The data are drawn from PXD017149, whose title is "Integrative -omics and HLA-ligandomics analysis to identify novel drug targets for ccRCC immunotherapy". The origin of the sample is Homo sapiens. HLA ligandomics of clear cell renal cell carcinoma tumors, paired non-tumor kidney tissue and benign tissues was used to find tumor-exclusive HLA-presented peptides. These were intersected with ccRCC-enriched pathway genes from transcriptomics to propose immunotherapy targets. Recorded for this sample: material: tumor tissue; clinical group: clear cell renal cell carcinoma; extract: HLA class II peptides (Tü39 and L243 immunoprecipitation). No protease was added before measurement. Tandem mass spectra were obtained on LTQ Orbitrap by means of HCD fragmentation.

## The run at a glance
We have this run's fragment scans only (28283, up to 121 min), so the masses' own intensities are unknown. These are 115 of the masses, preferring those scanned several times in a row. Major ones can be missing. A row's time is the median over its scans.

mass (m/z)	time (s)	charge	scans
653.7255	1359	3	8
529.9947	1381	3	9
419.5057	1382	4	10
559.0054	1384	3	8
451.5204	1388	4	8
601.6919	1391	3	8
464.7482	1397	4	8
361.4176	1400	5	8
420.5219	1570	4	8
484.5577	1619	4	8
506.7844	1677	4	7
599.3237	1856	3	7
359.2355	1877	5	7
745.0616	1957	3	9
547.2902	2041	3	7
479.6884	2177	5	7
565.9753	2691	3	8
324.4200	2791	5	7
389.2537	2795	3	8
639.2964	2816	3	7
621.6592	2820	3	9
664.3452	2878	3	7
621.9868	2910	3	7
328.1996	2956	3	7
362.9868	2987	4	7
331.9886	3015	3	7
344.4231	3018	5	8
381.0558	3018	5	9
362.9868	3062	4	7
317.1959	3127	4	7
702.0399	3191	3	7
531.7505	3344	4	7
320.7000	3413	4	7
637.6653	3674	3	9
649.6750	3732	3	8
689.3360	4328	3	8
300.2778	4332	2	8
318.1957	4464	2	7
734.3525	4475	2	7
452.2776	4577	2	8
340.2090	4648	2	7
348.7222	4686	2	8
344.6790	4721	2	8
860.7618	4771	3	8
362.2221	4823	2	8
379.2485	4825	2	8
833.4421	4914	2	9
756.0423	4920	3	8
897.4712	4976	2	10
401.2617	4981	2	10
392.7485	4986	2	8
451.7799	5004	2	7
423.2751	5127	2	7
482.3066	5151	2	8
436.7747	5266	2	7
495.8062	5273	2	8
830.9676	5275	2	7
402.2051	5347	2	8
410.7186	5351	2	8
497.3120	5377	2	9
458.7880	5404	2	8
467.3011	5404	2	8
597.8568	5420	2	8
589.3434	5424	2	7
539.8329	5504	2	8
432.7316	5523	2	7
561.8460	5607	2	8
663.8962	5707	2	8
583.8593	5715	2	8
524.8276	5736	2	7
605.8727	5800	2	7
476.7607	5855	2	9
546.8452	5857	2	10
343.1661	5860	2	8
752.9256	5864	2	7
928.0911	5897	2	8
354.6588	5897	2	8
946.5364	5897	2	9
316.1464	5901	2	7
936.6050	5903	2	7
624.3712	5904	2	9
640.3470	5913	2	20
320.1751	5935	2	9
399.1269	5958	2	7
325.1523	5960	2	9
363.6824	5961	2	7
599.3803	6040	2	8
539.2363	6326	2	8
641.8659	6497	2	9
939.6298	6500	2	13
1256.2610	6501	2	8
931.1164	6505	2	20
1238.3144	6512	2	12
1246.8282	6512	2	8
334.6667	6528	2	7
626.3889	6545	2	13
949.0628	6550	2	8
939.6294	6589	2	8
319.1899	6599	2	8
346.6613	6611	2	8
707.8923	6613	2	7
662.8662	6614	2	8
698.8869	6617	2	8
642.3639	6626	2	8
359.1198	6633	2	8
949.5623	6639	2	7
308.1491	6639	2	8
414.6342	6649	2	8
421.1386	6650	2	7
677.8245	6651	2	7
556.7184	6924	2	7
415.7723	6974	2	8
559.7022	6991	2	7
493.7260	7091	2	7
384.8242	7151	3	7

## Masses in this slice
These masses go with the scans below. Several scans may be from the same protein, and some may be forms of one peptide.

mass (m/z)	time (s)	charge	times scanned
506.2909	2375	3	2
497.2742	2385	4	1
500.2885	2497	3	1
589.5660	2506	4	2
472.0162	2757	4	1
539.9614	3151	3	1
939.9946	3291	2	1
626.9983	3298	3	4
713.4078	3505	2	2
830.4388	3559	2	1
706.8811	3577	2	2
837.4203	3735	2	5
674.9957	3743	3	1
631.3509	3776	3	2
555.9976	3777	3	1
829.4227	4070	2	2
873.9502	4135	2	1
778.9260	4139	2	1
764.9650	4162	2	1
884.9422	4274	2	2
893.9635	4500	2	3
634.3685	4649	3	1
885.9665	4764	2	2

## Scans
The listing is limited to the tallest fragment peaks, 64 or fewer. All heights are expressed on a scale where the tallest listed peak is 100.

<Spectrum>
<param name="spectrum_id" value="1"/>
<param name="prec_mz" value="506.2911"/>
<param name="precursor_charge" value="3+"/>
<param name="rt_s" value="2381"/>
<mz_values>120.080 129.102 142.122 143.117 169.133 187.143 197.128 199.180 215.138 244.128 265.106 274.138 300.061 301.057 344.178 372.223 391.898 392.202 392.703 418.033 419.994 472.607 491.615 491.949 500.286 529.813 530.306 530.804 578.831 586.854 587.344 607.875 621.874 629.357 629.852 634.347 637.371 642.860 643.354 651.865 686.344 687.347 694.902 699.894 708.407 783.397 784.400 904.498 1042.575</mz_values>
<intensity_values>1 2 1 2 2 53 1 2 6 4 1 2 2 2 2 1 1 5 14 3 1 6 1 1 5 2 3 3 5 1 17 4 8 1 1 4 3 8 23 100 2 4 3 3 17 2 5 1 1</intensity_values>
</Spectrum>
Candidate sequences:
1) TIELRTFQRKPQ [0.99]
Protein: Thrombospondin-4 (THBS4, P35443)
Marked peaks:
| m/z | ion |
|---|---|
| 244.128 | y(2)+ |
| 372.223 | y(3)+ |
| 904.498 | y(7)+ |
| 530.804 | y(8)++ |
| 587.344 | y(9)++ |
| 391.898 | y(9)+++ |
| 651.865 | y(10)++ |
| 708.407 | y(11)++ |
| 472.607 | y(11)+++ |
| 215.138 | b(2)+ |
| 344.178 | b(3)+ |
| 637.371 | b(10)++ |
| 578.831 | y(9)-NH3++ |
| 642.860 | y(10)-H2O++ |
| 643.354 | y(10)-NH3++ |
| 699.894 | y(11)-NH3++ |
| 197.128 | b(2)-H2O+ |
| 187.143 | a(2)+ |
| 500.286 | parent-H2O+++ |
| 120.080 | imm(F) |

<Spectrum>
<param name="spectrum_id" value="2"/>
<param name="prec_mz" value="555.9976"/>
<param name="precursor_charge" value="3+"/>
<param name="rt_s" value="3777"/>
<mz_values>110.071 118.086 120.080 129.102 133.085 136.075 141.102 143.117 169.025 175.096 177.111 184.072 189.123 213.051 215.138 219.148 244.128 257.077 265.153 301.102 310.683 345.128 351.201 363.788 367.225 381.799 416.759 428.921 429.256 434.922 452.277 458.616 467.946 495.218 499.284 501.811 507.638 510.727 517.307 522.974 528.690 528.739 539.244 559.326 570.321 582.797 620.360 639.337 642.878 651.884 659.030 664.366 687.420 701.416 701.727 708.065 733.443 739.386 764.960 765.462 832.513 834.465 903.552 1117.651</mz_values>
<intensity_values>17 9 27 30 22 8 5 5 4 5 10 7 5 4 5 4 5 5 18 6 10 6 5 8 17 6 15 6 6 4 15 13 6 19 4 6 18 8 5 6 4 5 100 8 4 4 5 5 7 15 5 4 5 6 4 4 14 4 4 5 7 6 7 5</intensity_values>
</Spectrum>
Candidate sequences:
1) HGARVVLVAVDKGVFV [0.99]
Protein: Complement C3 (C3, P01024)
Marked peaks:
| m/z | ion |
|---|---|
| 118.086 | y(1)+ |
| 265.153 | y(2)+ |
| 664.366 | y(6)+ |
| 834.465 | y(8)+ |
| 764.960 | y(15)++ |
| 620.360 | b(6)+ |
| 310.683 | b(6)++ |
| 733.443 | b(7)+ |
| 367.225 | b(7)++ |
| 832.513 | b(8)+ |
| 416.759 | b(8)++ |
| 903.552 | b(9)+ |
| 452.277 | b(9)++ |
| 501.811 | b(10)++ |
| 1117.651 | b(11)+ |
| 559.326 | b(11)++ |
| 651.884 | b(13)++ |
| 701.416 | b(14)++ |
| 642.878 | b(13)-H2O++ |
| 110.071 | imm(H) |
| 120.080 | imm(F) |
| 765.462 | y(15)++ iso1 |

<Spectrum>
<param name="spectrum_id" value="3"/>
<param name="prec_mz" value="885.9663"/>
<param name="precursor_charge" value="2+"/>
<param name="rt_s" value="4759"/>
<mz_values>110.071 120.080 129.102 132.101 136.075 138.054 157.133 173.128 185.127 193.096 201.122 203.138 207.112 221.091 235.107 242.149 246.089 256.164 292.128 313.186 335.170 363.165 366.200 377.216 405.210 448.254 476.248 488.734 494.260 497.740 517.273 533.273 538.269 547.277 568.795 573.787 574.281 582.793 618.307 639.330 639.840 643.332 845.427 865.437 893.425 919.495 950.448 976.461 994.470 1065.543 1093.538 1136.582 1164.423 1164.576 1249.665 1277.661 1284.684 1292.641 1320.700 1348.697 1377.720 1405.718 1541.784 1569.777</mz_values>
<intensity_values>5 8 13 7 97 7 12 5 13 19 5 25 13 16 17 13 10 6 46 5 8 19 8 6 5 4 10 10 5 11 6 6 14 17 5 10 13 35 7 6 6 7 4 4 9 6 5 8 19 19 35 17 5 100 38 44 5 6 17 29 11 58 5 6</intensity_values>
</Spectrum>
Candidate sequences:
1) MNLQRSYTVAIAGYAL [0.99]
Protein: Complement C3 (C3, P01024)
Marked peaks:
| m/z | ion |
|---|---|
| 132.101 | y(1)+ |
| 203.138 | y(2)+ |
| 366.200 | y(3)+ |
| 494.260 | y(5)+ |
| 1284.684 | y(12)+ |
| 246.089 | b(2)+ |
| 643.332 | b(5)+ |
| 893.425 | b(7)+ |
| 994.470 | b(8)+ |
| 497.740 | b(8)++ |
| 1093.538 | b(9)+ |
| 547.277 | b(9)++ |
| 1164.576 | b(10)+ |
| 582.793 | b(10)++ |
| 1277.661 | b(11)+ |
| 639.330 | b(11)++ |
| 1348.697 | b(12)+ |
| 1405.718 | b(13)+ |
| 185.127 | y(2)-H2O+ |
| 405.210 | y(4)-H2O+ |
| 976.461 | b(8)-H2O+ |
| 488.734 | b(8)-H2O++ |
| 538.269 | b(9)-H2O++ |
| 573.787 | b(10)-H2O++ |
| 574.281 | b(10)-NH3++ |
| 1065.543 | a(9)+ |
| 1136.582 | a(10)+ |
| 1249.665 | a(11)+ |
| 1320.700 | a(12)+ |
| 1377.720 | a(13)+ |
| 173.128 | TV-CO internal |
| 193.096 | GY-CO internal |
| 201.122 | TV internal |
| 207.112 | YA-CO internal |
| 221.091 | GY internal |
| 235.107 | YA internal |
| 242.149 | LQ internal |
| 256.164 | AIA internal |
| 292.128 | AGY internal |
| 313.186 | AIAG internal |
| 363.165 | AGYA internal |
| 136.075 | imm(Y) |

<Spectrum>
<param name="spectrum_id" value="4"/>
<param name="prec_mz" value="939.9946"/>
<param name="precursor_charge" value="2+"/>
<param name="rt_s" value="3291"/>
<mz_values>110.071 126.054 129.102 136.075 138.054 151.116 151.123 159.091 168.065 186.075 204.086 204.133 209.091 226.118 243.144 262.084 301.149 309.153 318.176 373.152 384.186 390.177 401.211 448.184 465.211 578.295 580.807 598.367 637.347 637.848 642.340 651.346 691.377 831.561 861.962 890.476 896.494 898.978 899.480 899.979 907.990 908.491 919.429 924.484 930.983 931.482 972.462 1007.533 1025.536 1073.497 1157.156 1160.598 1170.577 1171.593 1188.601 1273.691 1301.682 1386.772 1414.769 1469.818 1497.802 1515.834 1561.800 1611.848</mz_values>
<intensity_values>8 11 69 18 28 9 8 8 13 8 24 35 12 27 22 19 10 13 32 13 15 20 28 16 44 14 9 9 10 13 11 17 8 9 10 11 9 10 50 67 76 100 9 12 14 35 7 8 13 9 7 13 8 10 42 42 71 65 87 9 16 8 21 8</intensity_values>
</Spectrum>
Candidate sequences:
1) EAKIRYYTYLIM[Oxidation]NKG [0.99]
Protein: Complement C3 (C3, P01024)
Marked peaks:
| m/z | ion |
|---|---|
| 204.133 | y(2)+ |
| 318.176 | y(3)+ |
| 465.211 | y(4)+ |
| 578.295 | y(5)+ |
| 691.377 | y(6)+ |
| 598.367 | b(5)+ |
| 924.484 | b(7)+ |
| 1025.536 | b(8)+ |
| 1188.601 | b(9)+ |
| 1301.682 | b(10)+ |
| 651.346 | b(10)++ |
| 1414.769 | b(11)+ |
| 1561.800 | b(12)+ |
| 301.149 | y(3)-NH3+ |
| 401.211 | y(4)-CH4SO+ |
| 448.184 | y(4)-NH3+ |
| 1007.533 | b(8)-H2O+ |
| 642.340 | b(10)-H2O++ |
| 1497.802 | b(12)-CH4SO+ |
| 1611.848 | b(13)-CH4SO+ |
| 896.494 | a(7)+ |
| 1160.598 | a(9)+ |
| 1273.691 | a(10)+ |
| 1386.772 | a(11)+ |
| 907.990 | parent-CH4SO++ |
| 930.983 | parent-H2O++ |
| 931.482 | parent-NH3++ |
| 390.177 | M[Oxidation]NK internal |
| 136.075 | imm(Y) |
| 908.491 | parent-CH4SO++ iso1 |

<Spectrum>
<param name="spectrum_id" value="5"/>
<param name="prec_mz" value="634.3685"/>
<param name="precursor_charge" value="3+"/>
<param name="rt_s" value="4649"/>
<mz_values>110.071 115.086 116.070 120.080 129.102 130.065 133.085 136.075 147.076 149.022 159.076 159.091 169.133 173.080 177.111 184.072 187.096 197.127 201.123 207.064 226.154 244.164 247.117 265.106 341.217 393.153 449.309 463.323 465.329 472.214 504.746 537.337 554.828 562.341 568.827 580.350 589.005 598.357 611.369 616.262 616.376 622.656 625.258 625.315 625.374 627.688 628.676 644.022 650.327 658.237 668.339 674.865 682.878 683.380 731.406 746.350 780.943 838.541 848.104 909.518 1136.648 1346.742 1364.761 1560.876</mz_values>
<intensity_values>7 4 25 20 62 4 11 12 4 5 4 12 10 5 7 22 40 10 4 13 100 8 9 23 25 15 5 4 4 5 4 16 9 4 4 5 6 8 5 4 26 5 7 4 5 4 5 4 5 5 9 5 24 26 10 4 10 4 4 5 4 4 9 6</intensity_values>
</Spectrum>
Candidate sequences:
1) [Gln->pyro-Glu]-QEWKIKLQVLDPVPKP [0.99]
Protein: CD48 antigen (CD48, P09326)
Marked peaks:
| m/z | ion |
|---|---|
| 116.070 | y(1)+ |
| 244.164 | y(2)+ |
| 341.217 | y(3)+ |
| 537.337 | y(5)+ |
| 668.339 | b(5)+ |
| 909.518 | b(7)+ |
| 1136.648 | b(9)+ |
| 568.827 | b(9)++ |
| 625.374 | b(10)++ |
| 1364.761 | b(11)+ |
| 682.878 | b(11)++ |
| 731.406 | b(12)++ |
| 1560.876 | b(13)+ |
| 780.943 | b(13)++ |
| 226.154 | y(2)-H2O+ |
| 650.327 | b(5)-H2O+ |
| 1346.742 | b(11)-H2O+ |
| 159.091 | imm(W) |
| 683.380 | b(11)++ iso1 |

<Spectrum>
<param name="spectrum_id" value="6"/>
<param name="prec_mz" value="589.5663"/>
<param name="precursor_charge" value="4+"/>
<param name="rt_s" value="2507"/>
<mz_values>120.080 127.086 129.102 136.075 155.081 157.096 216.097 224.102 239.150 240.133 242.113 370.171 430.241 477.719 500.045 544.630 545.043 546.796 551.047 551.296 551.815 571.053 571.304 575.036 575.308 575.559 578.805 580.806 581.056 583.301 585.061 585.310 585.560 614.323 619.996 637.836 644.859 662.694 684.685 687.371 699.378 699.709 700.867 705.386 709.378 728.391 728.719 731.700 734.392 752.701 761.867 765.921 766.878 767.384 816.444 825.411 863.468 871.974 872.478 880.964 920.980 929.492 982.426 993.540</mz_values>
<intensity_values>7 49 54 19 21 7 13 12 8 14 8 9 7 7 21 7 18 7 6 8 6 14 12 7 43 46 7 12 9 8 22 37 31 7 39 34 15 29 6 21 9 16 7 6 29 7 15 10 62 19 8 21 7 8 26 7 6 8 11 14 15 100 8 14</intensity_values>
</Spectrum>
Candidate sequences:
1) GPSQKPETIELRTFQRKPQD [0.90]
Protein: Thrombospondin-4 (THBS4, P35443)
Marked peaks:
| m/z | ion |
|---|---|
| 644.859 | y(10)++ |
| 430.241 | y(10)+++ |
| 709.378 | y(11)++ |
| 765.921 | y(12)++ |
| 816.444 | y(13)++ |
| 544.630 | y(13)+++ |
| 880.964 | y(14)++ |
| 929.492 | y(15)++ |
| 619.996 | y(15)+++ |
| 993.540 | y(16)++ |
| 662.694 | y(16)+++ |
| 705.386 | y(17)+++ |
| 734.392 | y(18)+++ |
| 551.047 | y(18)++++ |
| 575.308 | y(19)++++ |
| 155.081 | b(2)+ |
| 242.113 | b(3)+ |
| 370.171 | b(4)+ |
| 825.411 | b(8)+ |
| 700.867 | y(11)-NH3++ |
| 920.980 | y(15)-NH3++ |
| 224.102 | b(3)-H2O+ |
| 127.086 | a(2)+ |
| 585.061 | parent-H2O++++ |
| 585.310 | parent-NH3++++ |
| 216.097 | SQ internal |
| 120.080 | imm(F) |
| 551.296 | y(18)++++ iso1 |
| 575.559 | y(19)++++ iso1 |
| 585.560 | parent-NH3++++ iso1 |

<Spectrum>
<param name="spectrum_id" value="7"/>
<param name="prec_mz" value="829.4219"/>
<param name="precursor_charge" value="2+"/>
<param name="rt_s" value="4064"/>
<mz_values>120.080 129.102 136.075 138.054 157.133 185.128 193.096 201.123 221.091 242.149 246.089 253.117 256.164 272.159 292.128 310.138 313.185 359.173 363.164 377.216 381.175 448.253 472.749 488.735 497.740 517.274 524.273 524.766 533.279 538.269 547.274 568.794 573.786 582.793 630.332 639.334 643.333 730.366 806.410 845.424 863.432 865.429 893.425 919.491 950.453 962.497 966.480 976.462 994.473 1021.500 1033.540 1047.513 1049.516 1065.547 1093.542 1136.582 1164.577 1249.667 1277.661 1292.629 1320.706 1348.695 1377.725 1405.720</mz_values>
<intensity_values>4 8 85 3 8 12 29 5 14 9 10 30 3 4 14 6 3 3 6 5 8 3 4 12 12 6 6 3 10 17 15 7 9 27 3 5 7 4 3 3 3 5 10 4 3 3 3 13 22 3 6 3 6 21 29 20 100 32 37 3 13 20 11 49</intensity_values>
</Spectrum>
Against scan 3, this peptide measures about 113.09 Da lighter. The peaks in common include scan 3's b(9)+, b(9)++, b(10)+, b(10)++, b(11)+, b(11)++, b(12)+ and b(13)+. Moved by the same mass: that scan's y(3)+ to 253.117 (y(2)+ here), y(5)+ to 381.175 (y(4)+ here).
Candidate sequences:
1) MNLQRSYTVAIAGYA [0.99]
Protein: Complement C3 (C3, P01024)
Marked peaks:
| m/z | ion |
|---|---|
| 253.117 | y(2)+ |
| 310.138 | y(3)+ |
| 381.175 | y(4)+ |
| 246.089 | b(2)+ |
| 359.173 | b(3)+ |
| 643.333 | b(5)+ |
| 730.366 | b(6)+ |
| 893.425 | b(7)+ |
| 994.473 | b(8)+ |
| 497.740 | b(8)++ |
| 1093.542 | b(9)+ |
| 547.274 | b(9)++ |
| 1164.577 | b(10)+ |
| 582.793 | b(10)++ |
| 1277.661 | b(11)+ |
| 639.334 | b(11)++ |
| 1348.695 | b(12)+ |
| 1405.720 | b(13)+ |
| 292.128 | y(3)-H2O+ |
| 363.164 | y(4)-H2O+ |
| 976.462 | b(8)-H2O+ |
| 488.735 | b(8)-H2O++ |
| 538.269 | b(9)-H2O++ |
| 573.786 | b(10)-H2O++ |
| 630.332 | b(11)-H2O++ |
| 865.429 | a(7)+ |
| 966.480 | a(8)+ |
| 1065.547 | a(9)+ |
| 1136.582 | a(10)+ |
| 1249.667 | a(11)+ |
| 1320.706 | a(12)+ |
| 1377.725 | a(13)+ |
| 157.133 | AI-CO internal |
| 185.128 | AI internal |
| 193.096 | GY-CO internal |
| 201.123 | TV internal |
| 221.091 | GY internal |
| 242.149 | LQ internal |
| 256.164 | AIA internal |
| 272.159 | TVA internal |
| 313.185 | AIAG internal |
| 136.075 | imm(Y) |

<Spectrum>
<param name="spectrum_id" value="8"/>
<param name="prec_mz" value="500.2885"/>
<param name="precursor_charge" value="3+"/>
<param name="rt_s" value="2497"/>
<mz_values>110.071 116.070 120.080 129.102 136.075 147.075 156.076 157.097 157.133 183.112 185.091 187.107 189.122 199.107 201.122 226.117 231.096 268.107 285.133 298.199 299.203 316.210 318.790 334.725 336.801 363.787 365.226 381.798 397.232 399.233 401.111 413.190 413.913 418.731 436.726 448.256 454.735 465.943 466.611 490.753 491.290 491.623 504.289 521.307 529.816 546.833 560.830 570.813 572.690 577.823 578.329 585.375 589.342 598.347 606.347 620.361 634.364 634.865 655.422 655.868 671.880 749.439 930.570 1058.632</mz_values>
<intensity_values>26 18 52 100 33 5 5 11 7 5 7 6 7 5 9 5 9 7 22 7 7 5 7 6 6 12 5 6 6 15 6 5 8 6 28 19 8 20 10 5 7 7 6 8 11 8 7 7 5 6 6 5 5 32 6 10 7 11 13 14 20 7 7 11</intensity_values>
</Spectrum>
Candidate sequences:
1) GVFHQTVSRKVALG [0.99]
Protein: Collagen alpha-1(VI) chain (COL6A1, P12109)
Marked peaks:
| m/z | ion |
|---|---|
| 189.122 | y(2)+ |
| 930.570 | y(9)+ |
| 1058.632 | y(10)+ |
| 529.816 | y(10)++ |
| 598.347 | y(11)++ |
| 399.233 | y(11)+++ |
| 671.880 | y(12)++ |
| 448.256 | y(12)+++ |
| 157.097 | b(2)+ |
| 570.813 | b(10)++ |
| 655.868 | b(12)++ |
| 521.307 | y(10)-NH3++ |
| 589.342 | y(11)-H2O++ |
| 129.102 | a(2)+ |
| 183.112 | TV-H2O internal |
| 187.107 | VS internal |
| 201.122 | TV internal |
| 285.133 | FH internal |
| 413.190 | FHQ internal |
| 110.071 | imm(H) |
| 120.080 | imm(F) |

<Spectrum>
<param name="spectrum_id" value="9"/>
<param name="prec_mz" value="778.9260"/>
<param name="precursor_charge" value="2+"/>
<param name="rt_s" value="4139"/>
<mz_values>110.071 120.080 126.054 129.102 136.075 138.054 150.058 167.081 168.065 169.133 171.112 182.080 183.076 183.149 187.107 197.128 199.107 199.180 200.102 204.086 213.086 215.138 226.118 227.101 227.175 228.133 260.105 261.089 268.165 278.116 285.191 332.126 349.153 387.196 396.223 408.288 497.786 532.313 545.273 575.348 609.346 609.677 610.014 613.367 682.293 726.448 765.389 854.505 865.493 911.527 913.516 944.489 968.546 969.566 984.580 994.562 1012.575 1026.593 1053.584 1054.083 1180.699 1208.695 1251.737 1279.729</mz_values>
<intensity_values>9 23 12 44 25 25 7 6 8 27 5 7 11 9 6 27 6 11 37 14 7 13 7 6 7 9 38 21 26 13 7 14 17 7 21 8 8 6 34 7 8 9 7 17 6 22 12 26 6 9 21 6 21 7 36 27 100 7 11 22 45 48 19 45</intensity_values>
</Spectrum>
Candidate sequences:
1) ETRILLQGTPVAQM [0.98]
Protein: Complement C3 (C3, P01024)
Marked peaks:
| m/z | ion |
|---|---|
| 150.058 | y(1)+ |
| 278.116 | y(2)+ |
| 349.153 | y(3)+ |
| 545.273 | y(5)+ |
| 944.489 | y(9)+ |
| 387.196 | b(3)+ |
| 613.367 | b(5)+ |
| 726.448 | b(6)+ |
| 854.505 | b(7)+ |
| 911.527 | b(8)+ |
| 1012.575 | b(9)+ |
| 1208.695 | b(11)+ |
| 1279.729 | b(12)+ |
| 260.105 | y(2)-H2O+ |
| 261.089 | y(2)-NH3+ |
| 332.126 | y(3)-NH3+ |
| 213.086 | b(2)-H2O+ |
| 994.562 | b(9)-H2O+ |
| 497.786 | b(9)-H2O++ |
| 984.580 | a(9)+ |
| 1180.699 | a(11)+ |
| 1251.737 | a(12)+ |
| 268.165 | PVA internal |
| 396.223 | PVAQ internal |

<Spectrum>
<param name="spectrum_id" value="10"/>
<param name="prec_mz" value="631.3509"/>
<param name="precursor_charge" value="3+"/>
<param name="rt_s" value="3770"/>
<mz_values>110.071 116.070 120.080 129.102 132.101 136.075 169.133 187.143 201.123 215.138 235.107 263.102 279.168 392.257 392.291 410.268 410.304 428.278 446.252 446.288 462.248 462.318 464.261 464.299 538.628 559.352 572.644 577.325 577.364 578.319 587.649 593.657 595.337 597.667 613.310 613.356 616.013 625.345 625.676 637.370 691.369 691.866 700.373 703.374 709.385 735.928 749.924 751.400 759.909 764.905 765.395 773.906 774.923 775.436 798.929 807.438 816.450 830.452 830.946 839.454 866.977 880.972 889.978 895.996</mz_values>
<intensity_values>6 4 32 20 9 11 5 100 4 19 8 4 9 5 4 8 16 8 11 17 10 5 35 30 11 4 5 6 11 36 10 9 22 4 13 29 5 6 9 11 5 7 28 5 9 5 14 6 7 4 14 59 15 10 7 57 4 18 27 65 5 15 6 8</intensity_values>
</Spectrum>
Relative to scan 1, the neutral mass is about 375.18 Da heavier. Shared peaks include scan 1's b(2)+ and b(10)++. Moved by the same mass, divided by the ion's charge: that scan's y(10)++ to 839.454 (y(13)++ here), y(11)++ to 895.996 (y(14)++ here), y(11)+++ to 597.667 (y(14)+++ here).
Candidate sequences:
1) TIELRTFQRKPQDFL [0.99]
Protein: Thrombospondin-4 (THBS4, P35443)
Marked peaks:
| m/z | ion |
|---|---|
| 132.101 | y(1)+ |
| 279.168 | y(2)+ |
| 839.454 | y(13)++ |
| 895.996 | y(14)++ |
| 597.667 | y(14)+++ |
| 215.138 | b(2)+ |
| 637.370 | b(10)++ |
| 749.924 | b(12)++ |
| 807.438 | b(13)++ |
| 880.972 | b(14)++ |
| 709.385 | y(11)-H2O++ |
| 830.452 | y(13)-H2O++ |
| 830.946 | y(13)-NH3++ |
| 798.929 | b(13)-NH3++ |
| 187.143 | a(2)+ |
| 625.345 | parent-H2O+++ |
| 625.676 | parent-NH3+++ |
| 235.107 | DF-CO internal |
| 263.102 | DF internal |
| 120.080 | imm(F) |

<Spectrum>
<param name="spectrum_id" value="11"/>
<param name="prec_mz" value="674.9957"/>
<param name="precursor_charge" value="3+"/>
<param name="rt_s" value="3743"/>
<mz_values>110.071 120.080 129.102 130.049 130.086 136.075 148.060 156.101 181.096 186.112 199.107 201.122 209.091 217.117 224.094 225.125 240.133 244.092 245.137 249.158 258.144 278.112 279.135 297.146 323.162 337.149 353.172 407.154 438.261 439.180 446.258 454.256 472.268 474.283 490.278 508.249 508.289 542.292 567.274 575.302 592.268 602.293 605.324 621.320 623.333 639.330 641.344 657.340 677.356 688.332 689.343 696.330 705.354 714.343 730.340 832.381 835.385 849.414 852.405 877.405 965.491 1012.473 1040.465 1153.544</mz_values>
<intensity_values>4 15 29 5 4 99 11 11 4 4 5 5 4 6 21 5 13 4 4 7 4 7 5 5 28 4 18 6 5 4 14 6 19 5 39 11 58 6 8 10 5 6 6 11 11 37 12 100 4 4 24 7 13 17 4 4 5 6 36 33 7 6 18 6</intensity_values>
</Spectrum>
Candidate sequences:
1) EPTEKFYYIYNEKGLE [0.90]
Protein: Complement C3 (C3, P01024)
Marked peaks:
| m/z | ion |
|---|---|
| 148.060 | y(1)+ |
| 446.258 | y(4)+ |
| 575.302 | y(5)+ |
| 689.343 | y(6)+ |
| 852.405 | y(7)+ |
| 965.491 | y(8)+ |
| 130.049 | y(1)-H2O+ |
| 835.385 | y(7)-NH3+ |
| 209.091 | b(2)-H2O+ |
| 439.180 | b(4)-H2O+ |
| 567.274 | b(5)-H2O+ |
| 714.343 | b(6)-H2O+ |
| 877.405 | b(7)-H2O+ |
| 1040.465 | b(8)-H2O+ |
| 1153.544 | b(9)-H2O+ |
| 199.107 | a(2)+ |
| 407.154 | YNE internal |
| 602.293 | KFYY internal |
| 120.080 | imm(F) |
| 136.075 | imm(Y) |

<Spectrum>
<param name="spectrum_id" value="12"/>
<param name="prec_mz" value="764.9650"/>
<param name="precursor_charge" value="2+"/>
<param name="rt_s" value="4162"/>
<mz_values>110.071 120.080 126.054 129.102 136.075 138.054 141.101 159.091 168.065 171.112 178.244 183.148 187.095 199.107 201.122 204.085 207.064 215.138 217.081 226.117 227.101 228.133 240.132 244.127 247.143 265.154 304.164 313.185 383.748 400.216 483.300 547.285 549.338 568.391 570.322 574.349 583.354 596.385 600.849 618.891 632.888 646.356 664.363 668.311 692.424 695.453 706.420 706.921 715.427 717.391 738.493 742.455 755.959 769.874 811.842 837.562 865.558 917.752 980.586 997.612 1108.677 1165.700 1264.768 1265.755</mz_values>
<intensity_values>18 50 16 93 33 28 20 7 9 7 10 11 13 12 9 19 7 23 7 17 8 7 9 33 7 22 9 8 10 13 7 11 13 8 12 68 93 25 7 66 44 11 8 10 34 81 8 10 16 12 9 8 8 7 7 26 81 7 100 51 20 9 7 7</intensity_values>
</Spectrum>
Against scan 2, this peptide measures about 137.06 Da lighter. The peaks in common include that scan's y(2)+ and y(6)+. Shifted by that mass, divided by the ion's charge: that scan's b(6)+ to 483.300 (b(5)+ here), b(7)+ to 596.385 (b(6)+ here), b(8)+ to 695.453 (b(7)+ here), b(9)++ to 383.748 (b(8)++ here), b(11)+ to 980.586 (b(10)+ here).
Candidate sequences:
1) GARVVLVAVDKGVFV [0.98]
Protein: Complement C3 (C3, P01024)
Marked peaks:
| m/z | ion |
|---|---|
| 265.154 | y(2)+ |
| 549.338 | y(5)+ |
| 664.363 | y(6)+ |
| 483.300 | b(5)+ |
| 596.385 | b(6)+ |
| 695.453 | b(7)+ |
| 383.748 | b(8)++ |
| 865.558 | b(9)+ |
| 980.586 | b(10)+ |
| 1108.677 | b(11)+ |
| 1165.700 | b(12)+ |
| 583.354 | b(12)++ |
| 1264.768 | b(13)+ |
| 632.888 | b(13)++ |
| 706.420 | b(14)++ |
| 247.143 | y(2)-H2O+ |
| 646.356 | y(6)-H2O+ |
| 692.424 | y(13)-NH3++ |
| 574.349 | b(12)-H2O++ |
| 568.391 | a(6)+ |
| 837.562 | a(9)+ |
| 755.959 | parent-H2O++ |
| 171.112 | VA internal |
| 244.127 | DK internal |
| 304.164 | GVF internal |
| 400.216 | VDKG internal |
| 120.080 | imm(F) |
| 706.921 | b(14)++ iso1 |

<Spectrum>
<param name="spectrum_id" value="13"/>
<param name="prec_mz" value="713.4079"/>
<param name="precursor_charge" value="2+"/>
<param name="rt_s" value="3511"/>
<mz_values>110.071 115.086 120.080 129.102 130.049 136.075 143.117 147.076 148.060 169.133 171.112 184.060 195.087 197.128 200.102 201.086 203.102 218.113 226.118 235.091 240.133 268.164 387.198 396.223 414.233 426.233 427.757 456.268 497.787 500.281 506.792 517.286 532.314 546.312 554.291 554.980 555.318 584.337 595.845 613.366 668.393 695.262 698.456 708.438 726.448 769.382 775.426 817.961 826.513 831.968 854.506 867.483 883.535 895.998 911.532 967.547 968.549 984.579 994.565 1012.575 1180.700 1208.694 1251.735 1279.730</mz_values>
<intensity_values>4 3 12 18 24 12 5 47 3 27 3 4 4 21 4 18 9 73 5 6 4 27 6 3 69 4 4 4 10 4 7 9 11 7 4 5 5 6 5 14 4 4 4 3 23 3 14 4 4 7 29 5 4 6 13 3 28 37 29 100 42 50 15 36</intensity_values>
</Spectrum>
Against scan 9, the neutral mass is about 131.04 Da lighter. Recurring here: that scan's b(3)+, b(5)+, b(6)+, b(7)+, b(8)+, b(9)+, b(11)+ and b(12)+. Moved by the same mass: that scan's y(2)+ to 147.076 (y(1)+ here), y(3)+ to 218.113 (y(2)+ here), y(5)+ to 414.233 (y(4)+ here).
Candidate sequences:
1) ETRILLQGTPVAQ [0.90]
2) TERILLQGTPVAQ [0.10]
Protein: Complement C3 (C3, P01024)
Marked peaks under the best match:
| m/z | ion |
|---|---|
| 147.076 | y(1)+ |
| 218.113 | y(2)+ |
| 414.233 | y(4)+ |
| 387.198 | b(3)+ |
| 500.281 | b(4)+ |
| 613.366 | b(5)+ |
| 726.448 | b(6)+ |
| 854.506 | b(7)+ |
| 427.757 | b(7)++ |
| 911.532 | b(8)+ |
| 456.268 | b(8)++ |
| 1012.575 | b(9)+ |
| 506.792 | b(9)++ |
| 555.318 | b(10)++ |
| 1208.694 | b(11)+ |
| 1279.730 | b(12)+ |
| 130.049 | y(1)-NH3+ |
| 200.102 | y(2)-H2O+ |
| 201.086 | y(2)-NH3+ |
| 396.223 | y(4)-H2O+ |
| 554.291 | y(6)-H2O+ |
| 708.438 | b(6)-H2O+ |
| 994.565 | b(9)-H2O+ |
| 497.787 | b(9)-H2O++ |
| 546.312 | b(10)-H2O++ |
| 595.845 | b(11)-H2O++ |
| 203.102 | a(2)+ |
| 698.456 | a(6)+ |
| 826.513 | a(7)+ |
| 883.535 | a(8)+ |
| 984.579 | a(9)+ |
| 1180.700 | a(11)+ |
| 1251.735 | a(12)+ |
| 143.117 | VA-CO internal |
| 169.133 | PV-CO internal |
| 171.112 | VA internal |
| 197.128 | PV internal |
| 268.164 | PVA internal |

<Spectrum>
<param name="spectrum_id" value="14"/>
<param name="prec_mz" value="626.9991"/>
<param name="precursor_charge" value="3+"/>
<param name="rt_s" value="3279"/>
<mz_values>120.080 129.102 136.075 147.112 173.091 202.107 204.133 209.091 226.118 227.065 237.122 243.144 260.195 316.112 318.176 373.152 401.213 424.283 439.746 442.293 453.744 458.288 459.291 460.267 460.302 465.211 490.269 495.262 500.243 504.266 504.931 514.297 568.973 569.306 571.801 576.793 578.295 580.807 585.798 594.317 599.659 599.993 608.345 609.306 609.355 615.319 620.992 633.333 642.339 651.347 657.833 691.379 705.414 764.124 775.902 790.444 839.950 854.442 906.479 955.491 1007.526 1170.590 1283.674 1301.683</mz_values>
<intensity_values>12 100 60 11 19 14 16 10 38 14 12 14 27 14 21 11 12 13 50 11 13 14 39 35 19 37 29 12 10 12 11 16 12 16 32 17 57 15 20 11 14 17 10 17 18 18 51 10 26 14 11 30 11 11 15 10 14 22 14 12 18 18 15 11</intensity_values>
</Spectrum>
Same neutral mass as scan 4, in a different charge state and at about the same time. Shared peaks include that scan's b(10)+, b(10)++, y(2)+, y(3)+, y(4)+, y(5)+ and y(6)+.
Candidate sequences:
1) EAKIRYYTYLIM[Oxidation]NKG [0.99]
Protein: Complement C3 (C3, P01024)
Marked peaks:
| m/z | ion |
|---|---|
| 204.133 | y(2)+ |
| 318.176 | y(3)+ |
| 465.211 | y(4)+ |
| 578.295 | y(5)+ |
| 691.379 | y(6)+ |
| 854.442 | y(7)+ |
| 955.491 | y(8)+ |
| 775.902 | y(12)++ |
| 839.950 | y(13)++ |
| 1301.683 | b(10)+ |
| 651.347 | b(10)++ |
| 401.213 | y(4)-CH4SO+ |
| 514.297 | y(5)-CH4SO+ |
| 790.444 | y(7)-CH4SO+ |
| 906.479 | b(7)-H2O+ |
| 453.744 | b(7)-H2O++ |
| 1007.526 | b(8)-H2O+ |
| 504.266 | b(8)-H2O++ |
| 1170.590 | b(9)-H2O+ |
| 585.798 | b(9)-H2O++ |
| 1283.674 | b(10)-H2O+ |
| 642.339 | b(10)-H2O++ |
| 173.091 | a(2)+ |
| 620.992 | parent-H2O+++ |
| 136.075 | imm(Y) |

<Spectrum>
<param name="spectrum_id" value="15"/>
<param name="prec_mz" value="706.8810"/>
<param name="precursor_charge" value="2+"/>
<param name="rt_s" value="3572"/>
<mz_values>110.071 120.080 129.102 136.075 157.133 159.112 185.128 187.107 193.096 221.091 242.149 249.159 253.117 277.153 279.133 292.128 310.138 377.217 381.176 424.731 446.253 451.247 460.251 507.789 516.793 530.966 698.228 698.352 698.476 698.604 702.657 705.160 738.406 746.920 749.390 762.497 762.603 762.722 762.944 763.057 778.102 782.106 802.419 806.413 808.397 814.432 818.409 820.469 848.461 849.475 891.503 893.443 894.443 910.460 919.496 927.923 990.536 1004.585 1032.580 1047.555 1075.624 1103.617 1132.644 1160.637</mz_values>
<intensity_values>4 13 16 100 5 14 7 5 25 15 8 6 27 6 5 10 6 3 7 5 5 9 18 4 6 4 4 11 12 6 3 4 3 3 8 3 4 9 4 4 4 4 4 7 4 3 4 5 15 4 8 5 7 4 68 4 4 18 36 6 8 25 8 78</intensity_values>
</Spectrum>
Relative to scan 7, the neutral mass is about 245.08 Da lighter. The peaks in common include that scan's y(2)+, y(3)+ and y(4)+. Shifted by that mass, divided by the ion's charge: scan 7's b(8)+ to 749.390 (b(6)+ here), b(9)+ to 848.461 (b(7)+ here), b(9)++ to 424.731 (b(7)++ here), b(10)+ to 919.496 (b(8)+ here), b(10)++ to 460.251 (b(8)++ here).
Candidate sequences:
1) LQRSYTVAIAGYA [0.99]
Protein: Complement C3 (C3, P01024)
Marked peaks:
| m/z | ion |
|---|---|
| 253.117 | y(2)+ |
| 310.138 | y(3)+ |
| 381.176 | y(4)+ |
| 242.149 | b(2)+ |
| 749.390 | b(6)+ |
| 848.461 | b(7)+ |
| 424.731 | b(7)++ |
| 919.496 | b(8)+ |
| 460.251 | b(8)++ |
| 1032.580 | b(9)+ |
| 516.793 | b(9)++ |
| 1103.617 | b(10)+ |
| 1160.637 | b(11)+ |
| 292.128 | y(3)-H2O+ |
| 910.460 | y(9)-H2O+ |
| 451.247 | b(8)-H2O++ |
| 507.789 | b(9)-H2O++ |
| 820.469 | a(7)+ |
| 891.503 | a(8)+ |
| 1004.585 | a(9)+ |
| 1075.624 | a(10)+ |
| 1132.644 | a(11)+ |
| 157.133 | AI-CO internal |
| 185.128 | AI internal |
| 193.096 | GY-CO internal |
| 221.091 | GY internal |
| 136.075 | imm(Y) |

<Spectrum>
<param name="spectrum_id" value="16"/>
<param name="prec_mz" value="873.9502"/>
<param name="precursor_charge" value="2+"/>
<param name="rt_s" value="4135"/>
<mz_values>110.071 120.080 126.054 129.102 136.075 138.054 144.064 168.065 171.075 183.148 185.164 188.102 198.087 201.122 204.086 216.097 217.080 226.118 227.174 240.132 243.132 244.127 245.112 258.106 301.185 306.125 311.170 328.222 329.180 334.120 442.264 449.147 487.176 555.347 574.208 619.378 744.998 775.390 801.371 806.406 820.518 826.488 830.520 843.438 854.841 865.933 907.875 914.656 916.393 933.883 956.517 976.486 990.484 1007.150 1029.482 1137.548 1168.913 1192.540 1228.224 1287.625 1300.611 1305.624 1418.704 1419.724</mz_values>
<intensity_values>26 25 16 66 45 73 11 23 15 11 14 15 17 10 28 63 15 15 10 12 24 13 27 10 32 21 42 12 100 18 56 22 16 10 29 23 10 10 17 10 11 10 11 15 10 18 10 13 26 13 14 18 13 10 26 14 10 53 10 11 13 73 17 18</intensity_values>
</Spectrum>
Candidate sequences:
1) NTLIIYLDKVSHSED [0.99]
Protein: Complement C3 (C3, P01024)
Marked peaks:
| m/z | ion |
|---|---|
| 487.176 | y(4)+ |
| 574.208 | y(5)+ |
| 801.371 | y(7)+ |
| 916.393 | y(8)+ |
| 1029.482 | y(9)+ |
| 1192.540 | y(10)+ |
| 1305.624 | y(11)+ |
| 1418.704 | y(12)+ |
| 216.097 | b(2)+ |
| 329.180 | b(3)+ |
| 442.264 | b(4)+ |
| 555.347 | b(5)+ |
| 1287.625 | y(11)-H2O+ |
| 198.087 | b(2)-H2O+ |
| 311.170 | b(3)-H2O+ |
| 188.102 | a(2)+ |
| 301.185 | a(3)+ |
| 217.080 | SE internal |
| 227.174 | LI internal |
| 244.127 | DK internal |
| 328.222 | TLI internal |
| 110.071 | imm(H) |
| 136.075 | imm(Y) |

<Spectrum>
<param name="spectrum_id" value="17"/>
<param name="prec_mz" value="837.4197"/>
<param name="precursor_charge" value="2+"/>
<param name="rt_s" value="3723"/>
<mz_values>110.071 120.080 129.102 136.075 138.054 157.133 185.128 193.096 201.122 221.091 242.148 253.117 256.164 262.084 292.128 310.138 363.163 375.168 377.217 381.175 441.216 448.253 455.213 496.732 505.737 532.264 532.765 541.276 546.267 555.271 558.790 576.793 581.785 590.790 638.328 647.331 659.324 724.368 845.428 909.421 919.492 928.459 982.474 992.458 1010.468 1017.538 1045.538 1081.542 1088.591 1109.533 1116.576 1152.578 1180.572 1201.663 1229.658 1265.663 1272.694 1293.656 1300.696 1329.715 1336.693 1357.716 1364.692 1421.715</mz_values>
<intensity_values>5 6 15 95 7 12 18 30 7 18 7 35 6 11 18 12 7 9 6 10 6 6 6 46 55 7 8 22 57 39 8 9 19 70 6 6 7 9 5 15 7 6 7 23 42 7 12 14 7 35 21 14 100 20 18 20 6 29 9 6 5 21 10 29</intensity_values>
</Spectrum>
Against scan 7, this peptide measures about 16.00 Da heavier. The peaks in common include that scan's y(2)+, y(3)+ and y(4)+. Moved by the same mass: scan 7's b(2)+ to 262.084, b(3)+ to 375.168, b(5)+ to 659.324, b(7)+ to 909.421, b(8)+ to 1010.468.
Candidate sequences:
1) M[Oxidation]NLQRSYTVAIAGYA [0.99]
Protein: Complement C3 (C3, P01024)
Marked peaks:
| m/z | ion |
|---|---|
| 253.117 | y(2)+ |
| 310.138 | y(3)+ |
| 381.175 | y(4)+ |
| 262.084 | b(2)+ |
| 375.168 | b(3)+ |
| 659.324 | b(5)+ |
| 909.421 | b(7)+ |
| 455.213 | b(7)++ |
| 1010.468 | b(8)+ |
| 505.737 | b(8)++ |
| 1109.533 | b(9)+ |
| 555.271 | b(9)++ |
| 1180.572 | b(10)+ |
| 590.790 | b(10)++ |
| 1293.656 | b(11)+ |
| 647.331 | b(11)++ |
| 1364.692 | b(12)+ |
| 1421.715 | b(13)+ |
| 292.128 | y(3)-H2O+ |
| 363.163 | y(4)-H2O+ |
| 845.428 | b(7)-CH4SO+ |
| 992.458 | b(8)-H2O+ |
| 496.732 | b(8)-H2O++ |
| 1045.538 | b(9)-CH4SO+ |
| 546.267 | b(9)-H2O++ |
| 1116.576 | b(10)-CH4SO+ |
| 581.785 | b(10)-H2O++ |
| 1229.658 | b(11)-CH4SO+ |
| 638.328 | b(11)-H2O++ |
| 1300.696 | b(12)-CH4SO+ |
| 1357.716 | b(13)-CH4SO+ |
| 982.474 | a(8)+ |
| 1081.542 | a(9)+ |
| 1152.578 | a(10)+ |
| 1265.663 | a(11)+ |
| 1336.693 | a(12)+ |
| 157.133 | AI-CO internal |
| 185.128 | AI internal |
| 193.096 | GY-CO internal |
| 201.122 | TV internal |
| 221.091 | GY internal |
| 242.148 | LQ internal |
| 256.164 | AIA internal |
| 136.075 | imm(Y) |

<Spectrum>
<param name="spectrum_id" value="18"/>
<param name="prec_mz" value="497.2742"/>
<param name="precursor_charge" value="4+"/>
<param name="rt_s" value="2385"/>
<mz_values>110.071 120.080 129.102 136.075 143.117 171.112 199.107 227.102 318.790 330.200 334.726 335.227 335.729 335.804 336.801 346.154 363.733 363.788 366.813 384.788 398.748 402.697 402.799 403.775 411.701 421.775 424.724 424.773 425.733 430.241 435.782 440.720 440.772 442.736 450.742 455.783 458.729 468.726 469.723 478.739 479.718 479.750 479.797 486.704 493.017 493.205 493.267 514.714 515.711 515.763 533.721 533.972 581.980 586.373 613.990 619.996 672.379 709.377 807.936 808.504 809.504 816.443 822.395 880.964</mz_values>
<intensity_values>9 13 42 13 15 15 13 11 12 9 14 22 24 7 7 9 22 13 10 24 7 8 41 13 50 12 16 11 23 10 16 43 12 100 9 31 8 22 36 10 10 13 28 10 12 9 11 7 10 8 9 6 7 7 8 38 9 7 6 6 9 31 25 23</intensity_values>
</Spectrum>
Relative to scan 6, the neutral mass is about 369.17 Da lighter. Recurring here: that scan's y(10)+++, y(11)++, y(13)++, y(14)++ and y(15)+++.
Candidate sequences:
1) KPETIELRTFQRKPQD [0.90]
Protein: Thrombospondin-4 (THBS4, P35443)
Marked peaks:
| m/z | ion |
|---|---|
| 430.241 | y(10)+++ |
| 709.377 | y(11)++ |
| 816.443 | y(13)++ |
| 880.964 | y(14)++ |
| 619.996 | y(15)+++ |
| 807.936 | y(13)-NH3++ |
| 493.017 | parent-NH3++++ |
| 120.080 | imm(F) |
| 493.267 | parent-NH3++++ iso1 |

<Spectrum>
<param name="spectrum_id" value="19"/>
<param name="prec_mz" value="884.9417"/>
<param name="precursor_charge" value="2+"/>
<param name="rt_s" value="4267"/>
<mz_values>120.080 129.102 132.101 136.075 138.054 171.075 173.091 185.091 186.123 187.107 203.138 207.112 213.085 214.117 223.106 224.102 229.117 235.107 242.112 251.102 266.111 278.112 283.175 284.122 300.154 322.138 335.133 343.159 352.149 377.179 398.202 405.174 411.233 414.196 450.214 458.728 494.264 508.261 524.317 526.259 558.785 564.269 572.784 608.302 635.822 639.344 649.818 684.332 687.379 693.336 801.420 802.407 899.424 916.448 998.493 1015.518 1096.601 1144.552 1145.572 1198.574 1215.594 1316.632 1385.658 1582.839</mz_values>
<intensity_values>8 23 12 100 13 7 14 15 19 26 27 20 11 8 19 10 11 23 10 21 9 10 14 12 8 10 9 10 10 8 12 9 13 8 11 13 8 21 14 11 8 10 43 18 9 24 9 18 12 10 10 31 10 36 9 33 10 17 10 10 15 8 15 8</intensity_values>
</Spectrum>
Candidate sequences:
1) DPGKQLYNVEATSYAL [0.99]
Protein: Complement C3 (C3, P01024)
Marked peaks:
| m/z | ion |
|---|---|
| 132.101 | y(1)+ |
| 203.138 | y(2)+ |
| 213.085 | b(2)+ |
| 398.202 | b(4)+ |
| 526.259 | b(5)+ |
| 639.344 | b(6)+ |
| 802.407 | b(7)+ |
| 916.448 | b(8)+ |
| 458.728 | b(8)++ |
| 1015.518 | b(9)+ |
| 508.261 | b(9)++ |
| 1144.552 | b(10)+ |
| 572.784 | b(10)++ |
| 1215.594 | b(11)+ |
| 608.302 | b(11)++ |
| 1316.632 | b(12)+ |
| 899.424 | b(8)-NH3+ |
| 450.214 | b(8)-NH3++ |
| 998.493 | b(9)-NH3+ |
| 564.269 | b(10)-NH3++ |
| 1198.574 | b(11)-NH3+ |
| 649.818 | b(12)-H2O++ |
| 1385.658 | b(13)-H2O+ |
| 693.336 | b(13)-H2O++ |
| 185.091 | a(2)+ |
| 242.112 | a(3)+ |
| 173.091 | AT internal |
| 186.123 | GK internal |
| 207.112 | YA-CO internal |
| 214.117 | NV internal |
| 223.106 | SY-CO internal |
| 229.117 | VE internal |
| 235.107 | YA internal |
| 251.102 | SY internal |
| 278.112 | YN internal |
| 283.175 | PGK internal |
| 300.154 | VEA internal |
| 322.138 | SYA internal |
| 343.159 | NVE internal |
| 352.149 | TSY internal |
| 377.179 | YNV internal |
| 411.233 | PGKQ internal |
| 414.196 | NVEA internal |
| 524.317 | PGKQL internal |
| 687.379 | PGKQLY internal |
| 136.075 | imm(Y) |

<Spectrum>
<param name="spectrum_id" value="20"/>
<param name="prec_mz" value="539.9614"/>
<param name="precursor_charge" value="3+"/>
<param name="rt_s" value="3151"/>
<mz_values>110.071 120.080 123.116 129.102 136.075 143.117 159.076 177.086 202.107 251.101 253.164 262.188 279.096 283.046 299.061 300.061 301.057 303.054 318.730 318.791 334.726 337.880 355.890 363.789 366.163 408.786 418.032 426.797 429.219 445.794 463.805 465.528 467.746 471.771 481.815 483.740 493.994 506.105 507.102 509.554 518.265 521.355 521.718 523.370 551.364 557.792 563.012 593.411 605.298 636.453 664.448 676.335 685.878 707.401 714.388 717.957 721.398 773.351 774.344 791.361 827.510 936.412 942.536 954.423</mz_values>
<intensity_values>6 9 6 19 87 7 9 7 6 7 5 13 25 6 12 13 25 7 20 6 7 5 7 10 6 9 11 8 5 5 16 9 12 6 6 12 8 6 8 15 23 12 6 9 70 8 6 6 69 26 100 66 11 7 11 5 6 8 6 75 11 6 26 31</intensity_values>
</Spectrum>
Candidate sequences:
1) APRLLIYDASNRATG [0.99]
Protein: Immunoglobulin kappa variable 3D-11 (IGKV3D-11, A0A0A0MRZ8) (or a close relative)
Marked peaks:
| m/z | ion |
|---|---|
| 177.086 | y(2)+ |
| 518.265 | y(5)+ |
| 605.298 | y(6)+ |
| 676.335 | y(7)+ |
| 791.361 | y(8)+ |
| 954.423 | y(9)+ |
| 551.364 | b(5)+ |
| 664.448 | b(6)+ |
| 827.510 | b(7)+ |
| 942.536 | b(8)+ |
| 471.771 | b(8)++ |
| 685.878 | b(12)++ |
| 721.398 | b(13)++ |
| 159.076 | y(2)-H2O+ |
| 773.351 | y(8)-H2O+ |
| 936.412 | y(9)-H2O+ |
| 523.370 | a(5)+ |
| 636.453 | a(6)+ |
| 251.101 | YD-CO internal |
| 279.096 | YD internal |
| 429.219 | ASNR internal |
| 593.411 | PRLLI internal |
| 136.075 | imm(Y) |

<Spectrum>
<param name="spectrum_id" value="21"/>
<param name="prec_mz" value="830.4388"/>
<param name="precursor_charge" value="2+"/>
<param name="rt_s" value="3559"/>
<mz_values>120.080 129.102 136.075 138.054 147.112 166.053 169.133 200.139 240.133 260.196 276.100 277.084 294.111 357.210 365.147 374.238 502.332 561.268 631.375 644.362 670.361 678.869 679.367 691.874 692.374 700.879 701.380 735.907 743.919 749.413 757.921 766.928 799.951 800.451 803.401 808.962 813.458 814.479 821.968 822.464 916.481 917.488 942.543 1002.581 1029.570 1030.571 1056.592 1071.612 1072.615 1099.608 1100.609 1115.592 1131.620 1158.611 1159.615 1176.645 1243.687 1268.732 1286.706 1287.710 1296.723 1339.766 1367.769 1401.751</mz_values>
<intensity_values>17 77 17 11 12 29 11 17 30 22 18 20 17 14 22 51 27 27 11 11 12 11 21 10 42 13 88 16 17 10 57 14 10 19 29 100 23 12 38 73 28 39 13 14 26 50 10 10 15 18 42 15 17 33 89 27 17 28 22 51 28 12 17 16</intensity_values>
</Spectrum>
Candidate sequences:
1) SETRILLQGTPVAQM[Oxidation] [0.90]
Protein: Complement C3 (C3, P01024)
Marked peaks:
| m/z | ion |
|---|---|
| 166.053 | y(1)+ |
| 294.111 | y(2)+ |
| 365.147 | y(3)+ |
| 561.268 | y(5)+ |
| 1099.608 | b(10)+ |
| 276.100 | y(2)-H2O+ |
| 277.084 | y(2)-NH3+ |
| 1071.612 | a(10)+ |
Another precursor seems to contribute: TPTRFAEIIEKNLK, 2+, precursor 830.47. Ions: y(1)+ 147.112, y(2)+ 260.196, y(3)+ 374.238, y(4)+ 502.332, y(5)+ 631.375, b(7)+ 803.401, b(8)+ 916.481, b(9)+ 1029.570, b(10)+ 1158.611, b(11)+ 1286.706

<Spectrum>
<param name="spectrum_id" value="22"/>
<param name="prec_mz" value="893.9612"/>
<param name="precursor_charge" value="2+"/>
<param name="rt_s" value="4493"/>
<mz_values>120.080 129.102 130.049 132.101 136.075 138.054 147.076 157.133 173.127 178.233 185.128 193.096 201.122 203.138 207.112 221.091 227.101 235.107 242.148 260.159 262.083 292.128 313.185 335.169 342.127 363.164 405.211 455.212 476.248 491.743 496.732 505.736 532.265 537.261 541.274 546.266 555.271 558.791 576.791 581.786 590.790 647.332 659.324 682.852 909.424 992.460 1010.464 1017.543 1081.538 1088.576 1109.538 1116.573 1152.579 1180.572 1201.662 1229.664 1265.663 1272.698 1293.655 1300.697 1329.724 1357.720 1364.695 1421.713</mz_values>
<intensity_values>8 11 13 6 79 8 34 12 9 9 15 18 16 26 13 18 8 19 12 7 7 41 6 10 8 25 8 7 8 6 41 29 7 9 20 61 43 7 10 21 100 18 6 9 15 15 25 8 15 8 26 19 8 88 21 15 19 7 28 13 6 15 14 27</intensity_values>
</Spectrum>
Against scan 3, this peptide measures about 15.99 Da heavier. Recurring here: that scan's y(1)+ and y(2)+. Shifted by that mass, divided by the ion's charge: scan 3's b(2)+ to 262.083, b(5)+ to 659.324, b(7)+ to 909.424, b(8)+ to 1010.464, b(8)++ to 505.736.
Candidate sequences:
1) M[Oxidation]NLQRSYTVAIAGYAL [0.99]
Protein: Complement C3 (C3, P01024)
Marked peaks:
| m/z | ion |
|---|---|
| 132.101 | y(1)+ |
| 203.138 | y(2)+ |
| 262.083 | b(2)+ |
| 659.324 | b(5)+ |
| 909.424 | b(7)+ |
| 1010.464 | b(8)+ |
| 505.736 | b(8)++ |
| 1109.538 | b(9)+ |
| 555.271 | b(9)++ |
| 1180.572 | b(10)+ |
| 590.790 | b(10)++ |
| 1293.655 | b(11)+ |
| 647.332 | b(11)++ |
| 1364.695 | b(12)+ |
| 682.852 | b(12)++ |
| 1421.713 | b(13)+ |
| 185.128 | y(2)-H2O+ |
| 405.211 | y(4)-H2O+ |
| 992.460 | b(8)-H2O+ |
| 496.732 | b(8)-H2O++ |
| 546.266 | b(9)-H2O++ |
| 1116.573 | b(10)-CH4SO+ |
| 581.786 | b(10)-H2O++ |
| 1229.664 | b(11)-CH4SO+ |
| 1300.697 | b(12)-CH4SO+ |
| 1357.720 | b(13)-CH4SO+ |
| 1081.538 | a(9)+ |
| 1152.579 | a(10)+ |
| 1265.663 | a(11)+ |
| 173.127 | TV-CO internal |
| 193.096 | GY-CO internal |
| 201.122 | TV internal |
| 207.112 | YA-CO internal |
| 221.091 | GY internal |
| 235.107 | YA internal |
| 242.148 | LQ internal |
| 292.128 | AGY internal |
| 313.185 | AIAG internal |
| 363.164 | AGYA internal |
| 136.075 | imm(Y) |

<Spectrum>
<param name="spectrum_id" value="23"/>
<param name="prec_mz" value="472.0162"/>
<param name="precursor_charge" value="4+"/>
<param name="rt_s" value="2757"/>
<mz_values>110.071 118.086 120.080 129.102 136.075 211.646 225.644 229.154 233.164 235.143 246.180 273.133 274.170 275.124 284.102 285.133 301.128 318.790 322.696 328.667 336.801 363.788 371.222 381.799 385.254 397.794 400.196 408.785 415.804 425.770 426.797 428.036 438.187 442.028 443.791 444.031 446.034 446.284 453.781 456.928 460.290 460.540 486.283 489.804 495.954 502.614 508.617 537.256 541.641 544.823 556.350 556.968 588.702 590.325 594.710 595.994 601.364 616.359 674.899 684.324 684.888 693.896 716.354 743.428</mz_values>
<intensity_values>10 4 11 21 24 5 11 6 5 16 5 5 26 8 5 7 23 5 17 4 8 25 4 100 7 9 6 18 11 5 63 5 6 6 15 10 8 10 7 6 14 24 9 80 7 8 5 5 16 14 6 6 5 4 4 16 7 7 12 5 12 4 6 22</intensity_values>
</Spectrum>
Candidate sequences:
1) VYHHFISDGVRKSLKV [0.99]
Protein: Complement C3 (C3, P01024)
Marked peaks:
| m/z | ion |
|---|---|
| 118.086 | y(1)+ |
| 246.180 | y(2)+ |
| 443.791 | y(8)++ |
| 544.823 | y(10)++ |
| 601.364 | y(11)++ |
| 674.899 | y(12)++ |
| 743.428 | y(13)++ |
| 495.954 | y(13)+++ |
| 541.641 | y(14)+++ |
| 595.994 | y(15)+++ |
| 400.196 | b(3)+ |
| 537.256 | b(4)+ |
| 684.324 | b(5)+ |
| 229.154 | y(2)-NH3+ |
| 235.143 | a(2)+ |
| 438.187 | YHH internal |
| 110.071 | imm(H) |
| 120.080 | imm(F) |
| 136.075 | imm(Y) |

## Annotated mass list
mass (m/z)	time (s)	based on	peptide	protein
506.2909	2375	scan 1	TIELRTFQRKPQ	THBS4
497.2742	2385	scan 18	KPETIELRTFQRKPQD	THBS4
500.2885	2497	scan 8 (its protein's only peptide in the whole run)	GVFHQTVSRKVALG	COL6A1 (rests on one peptide)
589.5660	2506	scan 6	GPSQKPETIELRTFQRKPQD	THBS4
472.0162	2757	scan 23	VYHHFISDGVRKSLKV	C3
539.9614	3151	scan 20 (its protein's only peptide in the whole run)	APRLLIYDASNRATG	IGKV3D-11 (or a close relative) (rests on one peptide)
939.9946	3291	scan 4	EAKIRYYTYLIM[Oxidation]NKG	C3
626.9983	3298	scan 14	EAKIRYYTYLIM[Oxidation]NKG	C3
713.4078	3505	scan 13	ETRILLQGTPVAQ	C3
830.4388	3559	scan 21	SETRILLQGTPVAQM[Oxidation]	C3
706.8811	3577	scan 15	LQRSYTVAIAGYA	C3
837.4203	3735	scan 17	M[Oxidation]NLQRSYTVAIAGYA	C3
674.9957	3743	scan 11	EPTEKFYYIYNEKGLE	C3
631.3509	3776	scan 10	TIELRTFQRKPQDFL	THBS4
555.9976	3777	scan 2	HGARVVLVAVDKGVFV	C3
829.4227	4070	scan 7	MNLQRSYTVAIAGYA	C3
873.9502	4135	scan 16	NTLIIYLDKVSHSED	C3
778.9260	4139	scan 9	ETRILLQGTPVAQM	C3
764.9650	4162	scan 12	GARVVLVAVDKGVFV	C3
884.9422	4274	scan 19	DPGKQLYNVEATSYAL	C3
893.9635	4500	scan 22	M[Oxidation]NLQRSYTVAIAGYAL	C3
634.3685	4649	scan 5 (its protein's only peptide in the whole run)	[Gln->pyro-Glu]-QEWKIKLQVLDPVPKP	CD48 (rests on one peptide)
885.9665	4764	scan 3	MNLQRSYTVAIAGYAL	C3

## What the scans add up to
- Scans 1, 6, 10 and 18: 4 peptides of Thrombospondin-4 (THBS4, P35443). These scans cover residues 162-183 of its 961 residues.
- Scans 2, 3, 4, 7, 9, 11, 12, 13, 14, 15, 16, 17, 19, 21, 22 and 23: 13 peptides of Complement C3 (C3, P01024). These scans cover residues 237-252, 484-498, 589-604, 916-931, 976-990, 1181-1196, 1222-1237 and 1442-1456 of its 1663 residues.